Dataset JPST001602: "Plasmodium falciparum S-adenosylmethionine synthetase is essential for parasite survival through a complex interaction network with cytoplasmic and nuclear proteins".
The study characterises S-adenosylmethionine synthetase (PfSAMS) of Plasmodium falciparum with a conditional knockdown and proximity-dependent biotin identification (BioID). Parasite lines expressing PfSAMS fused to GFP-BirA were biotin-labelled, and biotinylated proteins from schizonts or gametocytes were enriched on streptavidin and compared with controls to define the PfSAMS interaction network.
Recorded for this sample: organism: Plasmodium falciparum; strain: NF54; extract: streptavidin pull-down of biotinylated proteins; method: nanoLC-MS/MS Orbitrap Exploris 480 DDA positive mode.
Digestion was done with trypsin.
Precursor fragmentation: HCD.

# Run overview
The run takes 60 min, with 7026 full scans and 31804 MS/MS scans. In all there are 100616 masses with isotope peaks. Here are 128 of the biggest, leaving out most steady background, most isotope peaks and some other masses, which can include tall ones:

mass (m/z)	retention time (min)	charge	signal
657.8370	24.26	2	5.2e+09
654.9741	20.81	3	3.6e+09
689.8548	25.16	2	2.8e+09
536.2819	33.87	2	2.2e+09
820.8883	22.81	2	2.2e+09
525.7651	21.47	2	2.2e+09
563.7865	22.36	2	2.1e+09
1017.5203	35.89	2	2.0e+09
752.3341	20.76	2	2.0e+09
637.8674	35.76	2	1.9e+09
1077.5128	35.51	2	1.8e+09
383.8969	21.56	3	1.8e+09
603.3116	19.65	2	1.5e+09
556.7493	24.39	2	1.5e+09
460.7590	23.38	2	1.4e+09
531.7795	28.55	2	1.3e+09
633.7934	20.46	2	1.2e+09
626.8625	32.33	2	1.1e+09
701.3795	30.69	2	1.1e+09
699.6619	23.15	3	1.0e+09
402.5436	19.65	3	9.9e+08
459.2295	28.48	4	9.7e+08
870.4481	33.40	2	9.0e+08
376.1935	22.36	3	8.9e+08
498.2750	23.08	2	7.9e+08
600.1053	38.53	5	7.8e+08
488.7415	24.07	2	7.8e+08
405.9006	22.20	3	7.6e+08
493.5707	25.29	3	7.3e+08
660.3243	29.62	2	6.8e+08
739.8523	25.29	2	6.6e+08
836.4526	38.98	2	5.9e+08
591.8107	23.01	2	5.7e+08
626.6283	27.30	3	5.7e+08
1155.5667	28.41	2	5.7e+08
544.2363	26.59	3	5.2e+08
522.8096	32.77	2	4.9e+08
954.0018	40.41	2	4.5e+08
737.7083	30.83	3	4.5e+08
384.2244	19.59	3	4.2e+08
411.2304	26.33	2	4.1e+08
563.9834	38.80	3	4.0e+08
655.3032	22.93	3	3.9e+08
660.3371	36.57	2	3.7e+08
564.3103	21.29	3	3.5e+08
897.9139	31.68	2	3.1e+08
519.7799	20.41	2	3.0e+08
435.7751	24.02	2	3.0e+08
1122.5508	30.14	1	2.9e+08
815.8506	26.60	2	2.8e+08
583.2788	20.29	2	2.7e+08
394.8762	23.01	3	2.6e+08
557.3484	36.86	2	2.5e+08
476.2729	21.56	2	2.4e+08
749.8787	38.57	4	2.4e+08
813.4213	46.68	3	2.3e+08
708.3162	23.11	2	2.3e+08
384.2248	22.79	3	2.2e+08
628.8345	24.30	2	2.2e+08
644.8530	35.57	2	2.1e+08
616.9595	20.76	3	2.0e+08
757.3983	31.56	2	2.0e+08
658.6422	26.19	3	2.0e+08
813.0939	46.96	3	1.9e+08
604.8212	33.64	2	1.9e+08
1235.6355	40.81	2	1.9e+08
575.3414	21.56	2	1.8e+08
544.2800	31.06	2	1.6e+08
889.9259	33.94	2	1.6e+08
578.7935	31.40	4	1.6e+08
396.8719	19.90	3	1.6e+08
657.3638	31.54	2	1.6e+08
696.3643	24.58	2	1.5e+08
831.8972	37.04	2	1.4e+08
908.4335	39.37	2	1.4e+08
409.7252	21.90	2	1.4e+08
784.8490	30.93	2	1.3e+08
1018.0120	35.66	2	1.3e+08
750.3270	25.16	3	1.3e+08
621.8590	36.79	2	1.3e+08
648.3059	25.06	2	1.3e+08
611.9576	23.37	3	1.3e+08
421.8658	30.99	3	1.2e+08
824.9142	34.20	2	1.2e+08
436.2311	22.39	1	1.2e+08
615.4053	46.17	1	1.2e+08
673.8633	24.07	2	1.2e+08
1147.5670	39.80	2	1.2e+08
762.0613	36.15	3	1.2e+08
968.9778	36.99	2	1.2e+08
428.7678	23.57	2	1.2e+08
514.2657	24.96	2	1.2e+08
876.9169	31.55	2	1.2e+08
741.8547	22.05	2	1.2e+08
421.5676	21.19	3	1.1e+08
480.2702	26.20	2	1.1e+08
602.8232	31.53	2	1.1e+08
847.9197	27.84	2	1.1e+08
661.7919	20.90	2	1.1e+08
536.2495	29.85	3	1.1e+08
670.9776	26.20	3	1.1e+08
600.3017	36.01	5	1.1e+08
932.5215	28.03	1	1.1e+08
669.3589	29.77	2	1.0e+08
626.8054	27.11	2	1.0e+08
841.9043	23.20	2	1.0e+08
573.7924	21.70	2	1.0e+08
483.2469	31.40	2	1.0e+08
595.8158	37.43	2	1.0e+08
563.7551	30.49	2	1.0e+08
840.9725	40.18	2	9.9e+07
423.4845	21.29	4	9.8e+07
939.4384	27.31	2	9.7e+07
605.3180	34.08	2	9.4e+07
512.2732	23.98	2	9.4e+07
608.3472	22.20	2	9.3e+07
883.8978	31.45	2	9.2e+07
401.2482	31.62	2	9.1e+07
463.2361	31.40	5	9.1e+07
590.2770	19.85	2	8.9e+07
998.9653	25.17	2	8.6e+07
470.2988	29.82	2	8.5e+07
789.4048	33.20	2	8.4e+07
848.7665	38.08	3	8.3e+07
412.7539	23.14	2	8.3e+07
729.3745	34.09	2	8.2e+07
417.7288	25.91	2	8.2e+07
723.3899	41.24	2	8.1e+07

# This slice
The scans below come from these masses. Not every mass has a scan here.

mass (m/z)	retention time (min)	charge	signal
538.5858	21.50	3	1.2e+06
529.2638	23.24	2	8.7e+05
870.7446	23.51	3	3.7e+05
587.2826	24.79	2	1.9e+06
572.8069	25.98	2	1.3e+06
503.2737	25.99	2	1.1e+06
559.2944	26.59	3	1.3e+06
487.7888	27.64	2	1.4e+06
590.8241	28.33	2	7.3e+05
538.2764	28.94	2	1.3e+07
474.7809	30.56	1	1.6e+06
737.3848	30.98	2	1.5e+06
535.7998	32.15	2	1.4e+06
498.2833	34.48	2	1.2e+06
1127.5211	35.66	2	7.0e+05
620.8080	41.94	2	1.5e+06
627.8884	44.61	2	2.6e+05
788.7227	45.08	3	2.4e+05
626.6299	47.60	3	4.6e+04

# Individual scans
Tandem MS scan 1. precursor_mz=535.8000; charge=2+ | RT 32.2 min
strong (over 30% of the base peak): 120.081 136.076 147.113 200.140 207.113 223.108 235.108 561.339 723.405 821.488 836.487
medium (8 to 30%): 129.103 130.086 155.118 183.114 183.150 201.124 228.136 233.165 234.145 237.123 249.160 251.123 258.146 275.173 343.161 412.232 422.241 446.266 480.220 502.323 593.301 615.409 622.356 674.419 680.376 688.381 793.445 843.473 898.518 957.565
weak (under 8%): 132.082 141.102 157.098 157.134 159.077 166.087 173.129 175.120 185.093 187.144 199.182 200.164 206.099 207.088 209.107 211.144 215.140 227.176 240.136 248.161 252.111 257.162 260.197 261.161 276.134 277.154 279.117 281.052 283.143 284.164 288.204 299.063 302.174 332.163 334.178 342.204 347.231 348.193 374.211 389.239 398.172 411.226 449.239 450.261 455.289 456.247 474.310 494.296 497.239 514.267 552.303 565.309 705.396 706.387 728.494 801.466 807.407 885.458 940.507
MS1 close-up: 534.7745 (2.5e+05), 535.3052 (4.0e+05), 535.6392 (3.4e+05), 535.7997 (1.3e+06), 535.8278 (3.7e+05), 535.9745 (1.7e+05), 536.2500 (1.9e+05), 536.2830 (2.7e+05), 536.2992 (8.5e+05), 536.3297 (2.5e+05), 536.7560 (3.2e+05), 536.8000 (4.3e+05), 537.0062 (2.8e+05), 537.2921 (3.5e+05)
Top candidate: AYITSLFQK
Confidence: confident
Also possible: -
Matched peaks: y1 at 147.11, y2 at 275.17, y3 at 422.24, y5 at 622.36, y6 at 723.41, y7 at 836.49, b2 at 235.11, b3 at 348.19, b4 at 449.24, y1-H2O at 129.10, y1-NH3 at 130.09, y2-H2O at 257.16, y2-NH3 at 258.15, y6-H2O at 705.40, a2 at 207.11, int. ITS at 302.17, immonium F at 120.08, immonium Y at 136.08
Apparently also in the isolation window: SYFISSVIR, charge 2, m/z 536.30; its peaks: y1 at 175.12, y2 at 288.20, b3 at 398.17, y5 at 561.34, y6 at 674.42, y7 at 821.49

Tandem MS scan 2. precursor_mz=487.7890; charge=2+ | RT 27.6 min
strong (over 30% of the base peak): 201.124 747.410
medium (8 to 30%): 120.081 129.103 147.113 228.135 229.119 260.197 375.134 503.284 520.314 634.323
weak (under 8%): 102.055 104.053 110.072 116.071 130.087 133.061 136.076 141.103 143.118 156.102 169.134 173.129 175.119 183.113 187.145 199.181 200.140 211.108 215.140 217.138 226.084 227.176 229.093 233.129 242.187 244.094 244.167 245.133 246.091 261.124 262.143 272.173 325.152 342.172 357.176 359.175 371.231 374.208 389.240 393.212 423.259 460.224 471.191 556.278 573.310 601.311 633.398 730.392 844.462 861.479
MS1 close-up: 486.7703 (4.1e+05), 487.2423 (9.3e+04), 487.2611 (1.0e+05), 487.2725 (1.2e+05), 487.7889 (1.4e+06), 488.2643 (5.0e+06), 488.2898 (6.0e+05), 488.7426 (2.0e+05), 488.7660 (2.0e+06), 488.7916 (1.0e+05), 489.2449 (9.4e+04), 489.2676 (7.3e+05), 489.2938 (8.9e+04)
Top candidate: LNNIPYLK
Confidence: confident
Also possible: -
Matched peaks: y1 at 147.11, y2 at 260.20, y3 at 423.26, y4 at 520.31, y5 at 633.40, y7 at 861.48, b2 at 228.14, y1-H2O at 129.10, y1-NH3 at 130.09, y2-H2O at 242.19, y4-NH3 at 503.28, y7-NH3 at 844.46, b2-NH3 at 211.11, b3-NH3 at 325.15, a2 at 200.14, int. IPY at 374.21, immonium Y at 136.08

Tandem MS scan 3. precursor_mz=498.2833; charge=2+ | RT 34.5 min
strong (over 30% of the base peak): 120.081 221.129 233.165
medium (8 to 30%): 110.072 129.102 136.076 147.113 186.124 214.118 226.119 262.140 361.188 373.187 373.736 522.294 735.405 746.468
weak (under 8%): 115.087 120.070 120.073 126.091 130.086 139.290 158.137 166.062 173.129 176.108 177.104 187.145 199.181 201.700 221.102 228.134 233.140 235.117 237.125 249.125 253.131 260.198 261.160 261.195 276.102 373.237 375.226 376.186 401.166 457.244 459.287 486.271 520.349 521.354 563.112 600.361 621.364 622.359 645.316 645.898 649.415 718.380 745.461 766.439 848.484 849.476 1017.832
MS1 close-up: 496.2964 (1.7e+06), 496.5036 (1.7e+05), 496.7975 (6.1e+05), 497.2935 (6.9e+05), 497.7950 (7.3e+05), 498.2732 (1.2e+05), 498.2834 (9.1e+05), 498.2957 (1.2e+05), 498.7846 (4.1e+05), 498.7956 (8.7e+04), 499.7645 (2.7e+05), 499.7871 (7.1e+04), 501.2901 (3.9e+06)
Top candidate: FINVFLDK
Confidence: confident
Also possible: -
Matched peaks: y1 at 147.11, y2 at 262.14, y3 at 375.23, y4 at 522.29, y5 at 621.36, y6 at 735.41, y7 at 848.48, b2 at 261.16, y1-H2O at 129.10, y1-NH3 at 130.09, y6-NH3 at 718.38, b4-NH3 at 457.24, a2 at 233.17, int. NV-CO at 186.12, int. NV at 214.12, int. IN at 228.13, int. NVF at 361.19, int. FLD at 376.19, immonium F at 120.08

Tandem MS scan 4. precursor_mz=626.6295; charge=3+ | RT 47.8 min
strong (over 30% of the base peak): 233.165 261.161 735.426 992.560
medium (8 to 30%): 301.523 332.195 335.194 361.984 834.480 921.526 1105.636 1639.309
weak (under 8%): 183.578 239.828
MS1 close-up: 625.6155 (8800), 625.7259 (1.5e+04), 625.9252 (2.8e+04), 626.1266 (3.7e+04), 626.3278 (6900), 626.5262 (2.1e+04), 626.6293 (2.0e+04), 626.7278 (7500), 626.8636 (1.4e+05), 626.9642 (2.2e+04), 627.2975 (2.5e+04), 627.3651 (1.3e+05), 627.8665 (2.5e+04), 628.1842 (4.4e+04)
Top candidate: not identified

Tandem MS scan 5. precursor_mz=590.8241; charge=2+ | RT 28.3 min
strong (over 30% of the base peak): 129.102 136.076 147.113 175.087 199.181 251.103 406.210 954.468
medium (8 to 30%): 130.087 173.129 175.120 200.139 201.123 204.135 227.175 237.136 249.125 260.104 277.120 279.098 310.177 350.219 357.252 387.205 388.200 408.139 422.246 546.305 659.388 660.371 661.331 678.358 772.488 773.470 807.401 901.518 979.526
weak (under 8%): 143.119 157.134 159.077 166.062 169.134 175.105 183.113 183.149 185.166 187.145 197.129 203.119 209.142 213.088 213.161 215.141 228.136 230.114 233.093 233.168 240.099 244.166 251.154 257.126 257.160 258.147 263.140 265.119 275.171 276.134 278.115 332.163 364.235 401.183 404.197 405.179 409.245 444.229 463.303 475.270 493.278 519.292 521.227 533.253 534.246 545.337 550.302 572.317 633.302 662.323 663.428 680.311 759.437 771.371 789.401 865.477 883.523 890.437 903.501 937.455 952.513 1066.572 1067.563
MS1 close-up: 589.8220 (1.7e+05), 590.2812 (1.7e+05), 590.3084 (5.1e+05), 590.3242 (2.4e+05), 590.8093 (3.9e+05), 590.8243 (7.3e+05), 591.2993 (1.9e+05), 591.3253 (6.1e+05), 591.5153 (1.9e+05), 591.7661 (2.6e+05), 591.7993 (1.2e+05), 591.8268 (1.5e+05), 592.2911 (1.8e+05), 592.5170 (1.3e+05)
Top candidate: LIFEQQFQK
Confidence: confident
Also possible: -
Matched peaks: y1 at 147.11, y2 at 275.17, y3 at 422.25, y4 at 550.30, y5 at 678.36, y6 at 807.40, y6 2+ at 404.20, y7 at 954.47, y8 at 1067.56, b2 at 227.18, y1-H2O at 129.10, y1-NH3 at 130.09, y2-H2O at 257.16, y2-NH3 at 258.15, y5-NH3 at 661.33, y6-H2O at 789.40, y7-NH3 at 937.46, a2 at 199.18, int. FEQ at 405.18
Apparently also in the isolation window: DYELLHVYK, charge 2, m/z 590.31; its peaks: b2 at 279.10, y2 at 310.18, b3 at 408.14, y3 at 409.25, b4 at 521.23, y4 at 546.31, y5 at 659.39, b6 at 771.37, y7 at 901.52

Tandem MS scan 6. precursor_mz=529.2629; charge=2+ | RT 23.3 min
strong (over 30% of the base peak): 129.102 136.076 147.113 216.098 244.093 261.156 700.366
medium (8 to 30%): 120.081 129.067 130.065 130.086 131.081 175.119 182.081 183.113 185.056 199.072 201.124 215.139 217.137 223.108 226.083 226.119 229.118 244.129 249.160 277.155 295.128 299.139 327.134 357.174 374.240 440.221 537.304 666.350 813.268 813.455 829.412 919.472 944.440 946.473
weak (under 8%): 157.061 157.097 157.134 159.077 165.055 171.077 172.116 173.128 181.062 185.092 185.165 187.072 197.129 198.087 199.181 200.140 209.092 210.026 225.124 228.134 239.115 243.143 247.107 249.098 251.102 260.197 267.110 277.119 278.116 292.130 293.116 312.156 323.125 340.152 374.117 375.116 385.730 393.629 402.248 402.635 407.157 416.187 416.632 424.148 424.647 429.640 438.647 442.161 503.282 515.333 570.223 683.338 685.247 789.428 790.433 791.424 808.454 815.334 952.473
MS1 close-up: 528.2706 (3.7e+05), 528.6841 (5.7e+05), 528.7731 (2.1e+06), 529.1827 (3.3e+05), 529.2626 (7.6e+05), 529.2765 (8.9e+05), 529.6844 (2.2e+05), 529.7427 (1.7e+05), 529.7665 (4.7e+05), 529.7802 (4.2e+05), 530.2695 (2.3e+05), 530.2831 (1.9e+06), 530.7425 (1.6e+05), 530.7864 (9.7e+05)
Top candidate: IDYYNEIK
Confidence: confident
Also possible: -
Matched peaks: y1 at 147.11, y2 at 260.20, y4 at 503.28, y5 at 666.35, y6 at 829.41, y7 at 944.44, b2 at 229.12, y1-H2O at 129.10, y1-NH3 at 130.09, y4-H2O 2+ at 243.14, a2 at 201.12, int. NEI at 357.17, int. YNE at 407.16, int. DYY at 442.16, int. YYNE at 570.22, immonium Y at 136.08

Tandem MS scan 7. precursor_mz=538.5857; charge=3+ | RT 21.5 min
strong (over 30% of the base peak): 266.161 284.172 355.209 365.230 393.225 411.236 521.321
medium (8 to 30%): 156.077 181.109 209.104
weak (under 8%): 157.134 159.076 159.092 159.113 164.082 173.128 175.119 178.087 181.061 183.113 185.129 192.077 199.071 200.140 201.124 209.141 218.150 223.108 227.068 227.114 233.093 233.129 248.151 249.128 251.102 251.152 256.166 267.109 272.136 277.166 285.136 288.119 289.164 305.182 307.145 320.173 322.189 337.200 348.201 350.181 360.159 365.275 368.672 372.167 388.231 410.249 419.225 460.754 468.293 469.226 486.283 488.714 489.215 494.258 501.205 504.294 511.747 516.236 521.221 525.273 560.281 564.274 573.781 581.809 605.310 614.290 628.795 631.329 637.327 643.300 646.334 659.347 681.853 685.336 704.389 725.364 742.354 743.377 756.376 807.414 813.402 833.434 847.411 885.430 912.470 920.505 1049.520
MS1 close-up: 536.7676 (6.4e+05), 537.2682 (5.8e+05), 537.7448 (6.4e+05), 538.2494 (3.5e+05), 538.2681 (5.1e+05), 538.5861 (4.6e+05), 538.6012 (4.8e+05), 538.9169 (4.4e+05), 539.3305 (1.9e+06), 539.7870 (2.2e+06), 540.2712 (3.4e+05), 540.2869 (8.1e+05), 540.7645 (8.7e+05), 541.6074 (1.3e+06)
Top candidate: EDISFHEIAQHC[Carbamidomethyl]K
Confidence: fairly confident
Also possible: -
Matched peaks: y2 at 307.15, y5 at 643.30, y6 at 756.38, y7 at 885.43, y8 2+ at 511.75, y10 2+ at 628.80, y11 2+ at 685.34, b2-H2O at 227.07
Apparently also in the isolation window: YSAELHVAHWNSAK, charge 3, m/z 538.27; its peaks: y2 at 218.15, b2 at 251.10, y3 at 305.18, y4 at 419.23, y5 at 605.31, y7 at 813.40, y8 at 912.47

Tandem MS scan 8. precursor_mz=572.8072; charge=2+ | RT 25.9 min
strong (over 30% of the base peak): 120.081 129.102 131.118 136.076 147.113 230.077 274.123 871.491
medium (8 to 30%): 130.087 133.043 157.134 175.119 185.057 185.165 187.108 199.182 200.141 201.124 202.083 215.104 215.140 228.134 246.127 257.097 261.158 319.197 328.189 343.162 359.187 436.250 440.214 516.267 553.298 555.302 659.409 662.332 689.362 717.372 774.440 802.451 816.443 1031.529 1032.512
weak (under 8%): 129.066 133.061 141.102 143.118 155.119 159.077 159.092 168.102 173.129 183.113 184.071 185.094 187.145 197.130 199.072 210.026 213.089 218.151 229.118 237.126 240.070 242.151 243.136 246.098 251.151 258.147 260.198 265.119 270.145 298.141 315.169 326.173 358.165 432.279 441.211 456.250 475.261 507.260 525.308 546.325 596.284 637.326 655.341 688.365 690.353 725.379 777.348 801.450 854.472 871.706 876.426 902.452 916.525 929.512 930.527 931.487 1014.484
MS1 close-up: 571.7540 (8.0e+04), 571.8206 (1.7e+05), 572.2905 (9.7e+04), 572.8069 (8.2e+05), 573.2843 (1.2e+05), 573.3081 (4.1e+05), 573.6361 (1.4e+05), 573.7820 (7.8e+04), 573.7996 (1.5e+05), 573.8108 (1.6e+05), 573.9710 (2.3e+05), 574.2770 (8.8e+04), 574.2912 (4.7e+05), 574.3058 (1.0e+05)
Top candidate: IC[Carbamidomethyl]PDLNITAK
Confidence: confident
Also possible: -
Matched peaks: y1 at 147.11, y2 at 218.15, y3 at 319.20, y4 at 432.28, y5 at 546.33, y6 at 659.41, y7 at 774.44, y8 at 871.49, y8 2+ at 436.25, y9 at 1031.53, y9 2+ at 516.27, b2 at 274.12, y1-H2O at 129.10, y1-NH3 at 130.09, y2-H2O at 200.14, y2-NH3 at 201.12, y8-NH3 at 854.47, y9-NH3 at 1014.48, y9-H2O 2+ at 507.26, a2 at 246.13, int. PDL at 326.17, int. DLN at 343.16, int. PDLN at 440.21, int. DLNI at 456.25, int. PDLNI at 553.30, immonium C(cam) at 133.04

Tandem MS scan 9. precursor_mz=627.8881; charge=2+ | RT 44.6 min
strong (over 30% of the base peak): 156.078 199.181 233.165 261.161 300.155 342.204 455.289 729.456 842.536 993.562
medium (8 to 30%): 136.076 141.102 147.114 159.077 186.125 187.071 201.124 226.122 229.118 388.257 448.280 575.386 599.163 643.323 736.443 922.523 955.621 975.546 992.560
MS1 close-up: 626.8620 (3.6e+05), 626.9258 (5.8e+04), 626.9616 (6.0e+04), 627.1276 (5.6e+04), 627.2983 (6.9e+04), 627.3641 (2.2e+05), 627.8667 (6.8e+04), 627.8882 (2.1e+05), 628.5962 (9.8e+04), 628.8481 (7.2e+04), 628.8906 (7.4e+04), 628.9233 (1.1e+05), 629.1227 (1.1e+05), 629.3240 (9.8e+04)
Top candidate: ADIIIDILLQK
Confidence: confident
Also possible: -
Matched peaks: y1 at 147.11, y3 at 388.26, y6 at 729.46, y7 at 842.54, y8 at 955.62, b2 at 187.07, b3 at 300.16, a2 at 159.08, int. DII at 342.20, int. DIII at 455.29

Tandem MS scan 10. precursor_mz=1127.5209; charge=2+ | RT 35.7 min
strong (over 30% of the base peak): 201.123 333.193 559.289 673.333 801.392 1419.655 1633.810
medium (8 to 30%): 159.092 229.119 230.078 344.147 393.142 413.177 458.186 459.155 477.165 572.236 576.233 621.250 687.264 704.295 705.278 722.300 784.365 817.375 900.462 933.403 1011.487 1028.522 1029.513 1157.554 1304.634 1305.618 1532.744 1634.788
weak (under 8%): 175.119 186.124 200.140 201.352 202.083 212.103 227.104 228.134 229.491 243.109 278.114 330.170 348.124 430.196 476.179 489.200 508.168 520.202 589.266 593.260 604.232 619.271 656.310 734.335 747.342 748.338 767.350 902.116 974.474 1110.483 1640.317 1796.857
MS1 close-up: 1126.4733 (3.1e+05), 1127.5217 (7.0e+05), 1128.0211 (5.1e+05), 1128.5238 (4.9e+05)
Top candidate: DIDNYTLDFEQVQNPEWK
Confidence: confident
Also possible: -
Matched peaks: y2 at 333.19, y4 at 559.29, y5 at 673.33, y6 at 801.39, y7 at 900.46, y8 at 1028.52, y9 at 1157.55, y10 at 1304.63, y11 at 1419.66, y12 at 1532.74, y14 at 1796.86, b2 at 229.12, b3 at 344.15, b4 at 458.19, b5 at 621.25, b6 at 722.30, y5-NH3 at 656.31, y6-NH3 at 784.37, y8-NH3 at 1011.49, b5-NH3 at 604.23, b6-H2O at 704.30, b6-NH3 at 705.28, b7-H2O at 817.38, a2 at 201.12, a4 at 430.20, a5 at 593.26, int. QV-CO at 200.14, int. DN-CO at 202.08, int. NP at 212.10, int. PE at 227.10, int. QV at 228.13, int. DN at 230.08, int. QN at 243.11, int. NY at 278.11, int. TLD at 330.17, int. DNY at 393.14, int. DFEQ at 520.20, immonium W at 159.09

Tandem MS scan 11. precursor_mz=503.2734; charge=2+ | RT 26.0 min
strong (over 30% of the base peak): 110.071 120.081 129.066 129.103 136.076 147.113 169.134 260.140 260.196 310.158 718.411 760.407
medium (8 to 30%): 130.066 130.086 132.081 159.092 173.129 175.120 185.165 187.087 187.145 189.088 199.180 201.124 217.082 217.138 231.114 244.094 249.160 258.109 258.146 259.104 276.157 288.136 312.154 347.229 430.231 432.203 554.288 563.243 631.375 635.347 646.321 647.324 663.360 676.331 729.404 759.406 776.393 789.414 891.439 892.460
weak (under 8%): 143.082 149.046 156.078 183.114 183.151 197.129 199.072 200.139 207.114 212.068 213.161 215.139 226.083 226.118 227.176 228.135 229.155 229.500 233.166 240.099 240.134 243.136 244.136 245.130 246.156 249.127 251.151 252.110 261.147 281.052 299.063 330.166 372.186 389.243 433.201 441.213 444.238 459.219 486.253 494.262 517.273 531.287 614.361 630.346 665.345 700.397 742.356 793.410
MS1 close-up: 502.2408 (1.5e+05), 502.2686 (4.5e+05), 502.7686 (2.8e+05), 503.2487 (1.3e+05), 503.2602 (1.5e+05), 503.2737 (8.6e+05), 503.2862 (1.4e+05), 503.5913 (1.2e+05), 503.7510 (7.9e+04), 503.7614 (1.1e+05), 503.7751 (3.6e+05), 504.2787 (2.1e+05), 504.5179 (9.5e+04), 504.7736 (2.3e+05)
Top candidate: TWSGNLSLK
Confidence: confident
Also possible: -
Matched peaks: y1 at 147.11, y2 at 260.20, y3 at 347.23, y6 at 631.38, y7 at 718.41, b2 at 288.14, y1-H2O at 129.10, y1-NH3 at 130.09, y6-NH3 at 614.36, y7-H2O at 700.40, y8-NH3 2+ at 444.24, a2 at 260.14, parent-H2O 2+ at 494.26, int. SGN at 259.10, int. SGNL at 372.19, immonium W at 159.09

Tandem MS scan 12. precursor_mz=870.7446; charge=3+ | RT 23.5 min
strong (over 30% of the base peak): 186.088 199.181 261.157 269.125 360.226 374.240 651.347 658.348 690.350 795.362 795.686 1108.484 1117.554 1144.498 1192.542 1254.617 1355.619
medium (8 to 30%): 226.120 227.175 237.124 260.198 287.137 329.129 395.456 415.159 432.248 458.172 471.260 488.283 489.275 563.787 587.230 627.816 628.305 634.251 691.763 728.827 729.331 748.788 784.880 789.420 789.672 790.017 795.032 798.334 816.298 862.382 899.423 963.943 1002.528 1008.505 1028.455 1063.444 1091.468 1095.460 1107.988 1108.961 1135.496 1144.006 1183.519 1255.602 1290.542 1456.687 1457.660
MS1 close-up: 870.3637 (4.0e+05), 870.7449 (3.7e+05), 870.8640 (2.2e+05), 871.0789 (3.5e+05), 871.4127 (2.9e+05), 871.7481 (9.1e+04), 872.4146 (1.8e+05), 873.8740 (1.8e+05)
Top candidate: ILPAC[Carbamidomethyl]EENDNSIHDNVVN[Deamidated]SNNIK
Confidence: tentative
Also possible: ILPAC[Carbamidomethyl]EENDNSIHDNVVNSN[Deamidated]NIK, tentative
Matched peaks, assuming the first: y2 at 260.20, y3 at 374.24, y4 at 488.28, y6 at 690.35, y7 at 789.42, y9 at 1002.53, y10 at 1117.55, y11 at 1254.62, y11 2+ at 627.82, y14 2+ at 784.88, y16 2+ at 899.42, y17 2+ at 963.94, y18 2+ at 1028.46, y19 2+ at 1108.48, y20 2+ at 1144.01, y21 2+ at 1192.54, b2 at 227.18, y4-NH3 at 471.26, y20-NH3 2+ at 1135.50, y21-H2O 2+ at 1183.52, b7-H2O at 795.36, a2 at 199.18, int. PAC[Carbamidomethyl] at 329.13, int. PAC[Carbamidomethyl]E at 458.17, y20 2+ iso1 at 1144.50

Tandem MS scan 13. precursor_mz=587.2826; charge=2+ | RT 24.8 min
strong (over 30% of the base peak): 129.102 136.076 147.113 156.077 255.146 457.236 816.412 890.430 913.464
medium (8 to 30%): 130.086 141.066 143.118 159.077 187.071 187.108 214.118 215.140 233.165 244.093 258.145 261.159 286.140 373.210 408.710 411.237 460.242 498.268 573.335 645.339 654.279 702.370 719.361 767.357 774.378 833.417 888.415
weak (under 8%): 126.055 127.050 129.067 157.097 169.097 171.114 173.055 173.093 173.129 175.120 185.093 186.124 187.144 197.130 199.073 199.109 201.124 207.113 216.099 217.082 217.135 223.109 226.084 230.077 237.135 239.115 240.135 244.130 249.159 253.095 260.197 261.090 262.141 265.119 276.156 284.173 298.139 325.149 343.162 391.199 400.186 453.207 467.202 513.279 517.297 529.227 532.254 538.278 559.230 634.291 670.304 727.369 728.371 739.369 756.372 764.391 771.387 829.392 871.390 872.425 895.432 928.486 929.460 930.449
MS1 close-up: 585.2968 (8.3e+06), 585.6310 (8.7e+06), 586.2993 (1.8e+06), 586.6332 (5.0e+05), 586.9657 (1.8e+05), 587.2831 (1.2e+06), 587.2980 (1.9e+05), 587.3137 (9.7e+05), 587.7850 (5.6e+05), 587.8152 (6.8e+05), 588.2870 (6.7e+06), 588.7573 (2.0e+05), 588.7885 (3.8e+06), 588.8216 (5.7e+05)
Top candidate: ADVNEFSGVVH
Confidence: confident
Also possible: -
Matched peaks: y1 at 156.08, y2 at 255.15, y4 at 411.24, y5 at 498.27, y6 at 645.34, y7 at 774.38, y8 at 888.42, b2 at 187.07, b3 at 286.14, b4 at 400.19, b5 at 529.23, y2-H2O at 237.14, y7-H2O at 756.37, y8-NH3 at 871.39, a2 at 159.08, a3 at 258.15, int. SGV at 244.13, int. VNE-H2O at 325.15, int. VNE at 343.16, int. FSGV at 391.20

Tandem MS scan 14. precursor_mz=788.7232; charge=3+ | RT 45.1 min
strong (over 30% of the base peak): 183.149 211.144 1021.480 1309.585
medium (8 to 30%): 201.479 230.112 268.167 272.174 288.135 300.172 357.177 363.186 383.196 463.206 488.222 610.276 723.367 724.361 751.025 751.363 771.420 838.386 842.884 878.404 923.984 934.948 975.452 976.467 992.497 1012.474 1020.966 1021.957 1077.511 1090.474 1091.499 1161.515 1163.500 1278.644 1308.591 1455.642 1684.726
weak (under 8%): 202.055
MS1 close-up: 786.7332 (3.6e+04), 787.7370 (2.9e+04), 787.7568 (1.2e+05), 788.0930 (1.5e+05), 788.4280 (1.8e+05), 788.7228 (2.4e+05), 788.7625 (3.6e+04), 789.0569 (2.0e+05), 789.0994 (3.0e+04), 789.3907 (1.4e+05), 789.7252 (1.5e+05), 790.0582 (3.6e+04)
Top candidate: LPIGDIATQFFADHDIFC[Carbamidomethyl]AGR
Confidence: confident
Also possible: -
Matched peaks: y4 at 463.21, y5 at 610.28, y6 at 723.37, y7 at 838.39, y8 at 975.45, y8 2+ at 488.22, y9 at 1090.47, y10 at 1161.52, y11 at 1308.59, y12 at 1455.64, y14 at 1684.73, y14 2+ at 842.88, y15 2+ at 878.40, y16 2+ at 934.95, y18 2+ at 1020.97, y19 2+ at 1077.51, y20 3+ at 751.03, b2 at 211.14, a2 at 183.15, int. TQ at 230.11, int. PIG at 268.17, int. GDIA at 357.18, int. PIGD at 383.20, y20 3+ iso1 at 751.36, y11 iso1 at 1309.59

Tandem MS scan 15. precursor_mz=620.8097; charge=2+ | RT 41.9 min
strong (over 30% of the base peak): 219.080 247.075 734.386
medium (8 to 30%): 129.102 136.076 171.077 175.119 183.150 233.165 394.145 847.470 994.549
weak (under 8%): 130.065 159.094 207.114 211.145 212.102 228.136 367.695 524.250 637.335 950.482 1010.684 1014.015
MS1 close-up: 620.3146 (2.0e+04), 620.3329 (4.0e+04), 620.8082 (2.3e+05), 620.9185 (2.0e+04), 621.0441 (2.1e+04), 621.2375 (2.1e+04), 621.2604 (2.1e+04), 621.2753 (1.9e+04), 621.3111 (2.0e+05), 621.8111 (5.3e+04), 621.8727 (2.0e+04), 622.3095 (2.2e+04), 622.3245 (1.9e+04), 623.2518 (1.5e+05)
Top candidate: DMFIPLFSDR
Confidence: confident
Also possible: -
Matched peaks: y1 at 175.12, y4 at 524.25, y5 at 637.34, y6 at 734.39, y6 2+ at 367.70, y7 at 847.47, y8 at 994.55, b2 at 247.08, b3 at 394.15, a2 at 219.08, int. IP-CO at 183.15, int. IP at 211.15

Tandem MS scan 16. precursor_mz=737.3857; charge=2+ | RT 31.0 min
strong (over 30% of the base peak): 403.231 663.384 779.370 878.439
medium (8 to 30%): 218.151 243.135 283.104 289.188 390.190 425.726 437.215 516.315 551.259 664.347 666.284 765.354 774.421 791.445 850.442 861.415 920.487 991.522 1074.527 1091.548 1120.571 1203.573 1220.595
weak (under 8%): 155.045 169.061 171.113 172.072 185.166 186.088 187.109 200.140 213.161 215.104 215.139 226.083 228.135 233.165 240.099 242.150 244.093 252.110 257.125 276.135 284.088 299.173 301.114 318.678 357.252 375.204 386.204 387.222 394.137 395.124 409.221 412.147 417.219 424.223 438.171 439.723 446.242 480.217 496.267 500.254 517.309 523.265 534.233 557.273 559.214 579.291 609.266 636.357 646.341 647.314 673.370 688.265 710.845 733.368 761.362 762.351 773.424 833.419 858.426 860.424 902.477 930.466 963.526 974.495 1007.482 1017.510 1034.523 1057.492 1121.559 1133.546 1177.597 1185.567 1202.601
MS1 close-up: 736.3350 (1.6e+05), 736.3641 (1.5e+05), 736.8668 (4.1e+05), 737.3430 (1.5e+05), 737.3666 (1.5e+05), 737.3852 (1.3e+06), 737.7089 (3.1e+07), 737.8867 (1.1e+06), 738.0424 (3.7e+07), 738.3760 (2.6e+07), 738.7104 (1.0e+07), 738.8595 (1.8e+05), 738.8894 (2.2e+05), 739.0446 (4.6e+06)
Top candidate: none found

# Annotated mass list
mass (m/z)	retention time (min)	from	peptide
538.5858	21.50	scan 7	EDISFHEIAQHC[Carbamidomethyl]K
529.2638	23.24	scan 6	IDYYNEIK
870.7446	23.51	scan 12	ILPAC[Carbamidomethyl]EENDNSIHDNVVN[Deamidated]SNNIK (site uncertain)
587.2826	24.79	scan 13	ADVNEFSGVVH
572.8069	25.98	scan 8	IC[Carbamidomethyl]PDLNITAK
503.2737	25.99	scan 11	TWSGNLSLK
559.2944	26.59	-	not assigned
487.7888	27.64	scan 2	LNNIPYLK
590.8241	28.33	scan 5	LIFEQQFQK
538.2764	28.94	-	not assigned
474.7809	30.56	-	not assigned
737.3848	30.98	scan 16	not assigned
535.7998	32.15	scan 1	AYITSLFQK
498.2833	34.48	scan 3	FINVFLDK
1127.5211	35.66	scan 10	DIDNYTLDFEQVQNPEWK
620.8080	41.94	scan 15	DMFIPLFSDR
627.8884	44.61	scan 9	ADIIIDILLQK
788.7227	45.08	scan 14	LPIGDIATQFFADHDIFC[Carbamidomethyl]AGR
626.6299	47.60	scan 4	not assigned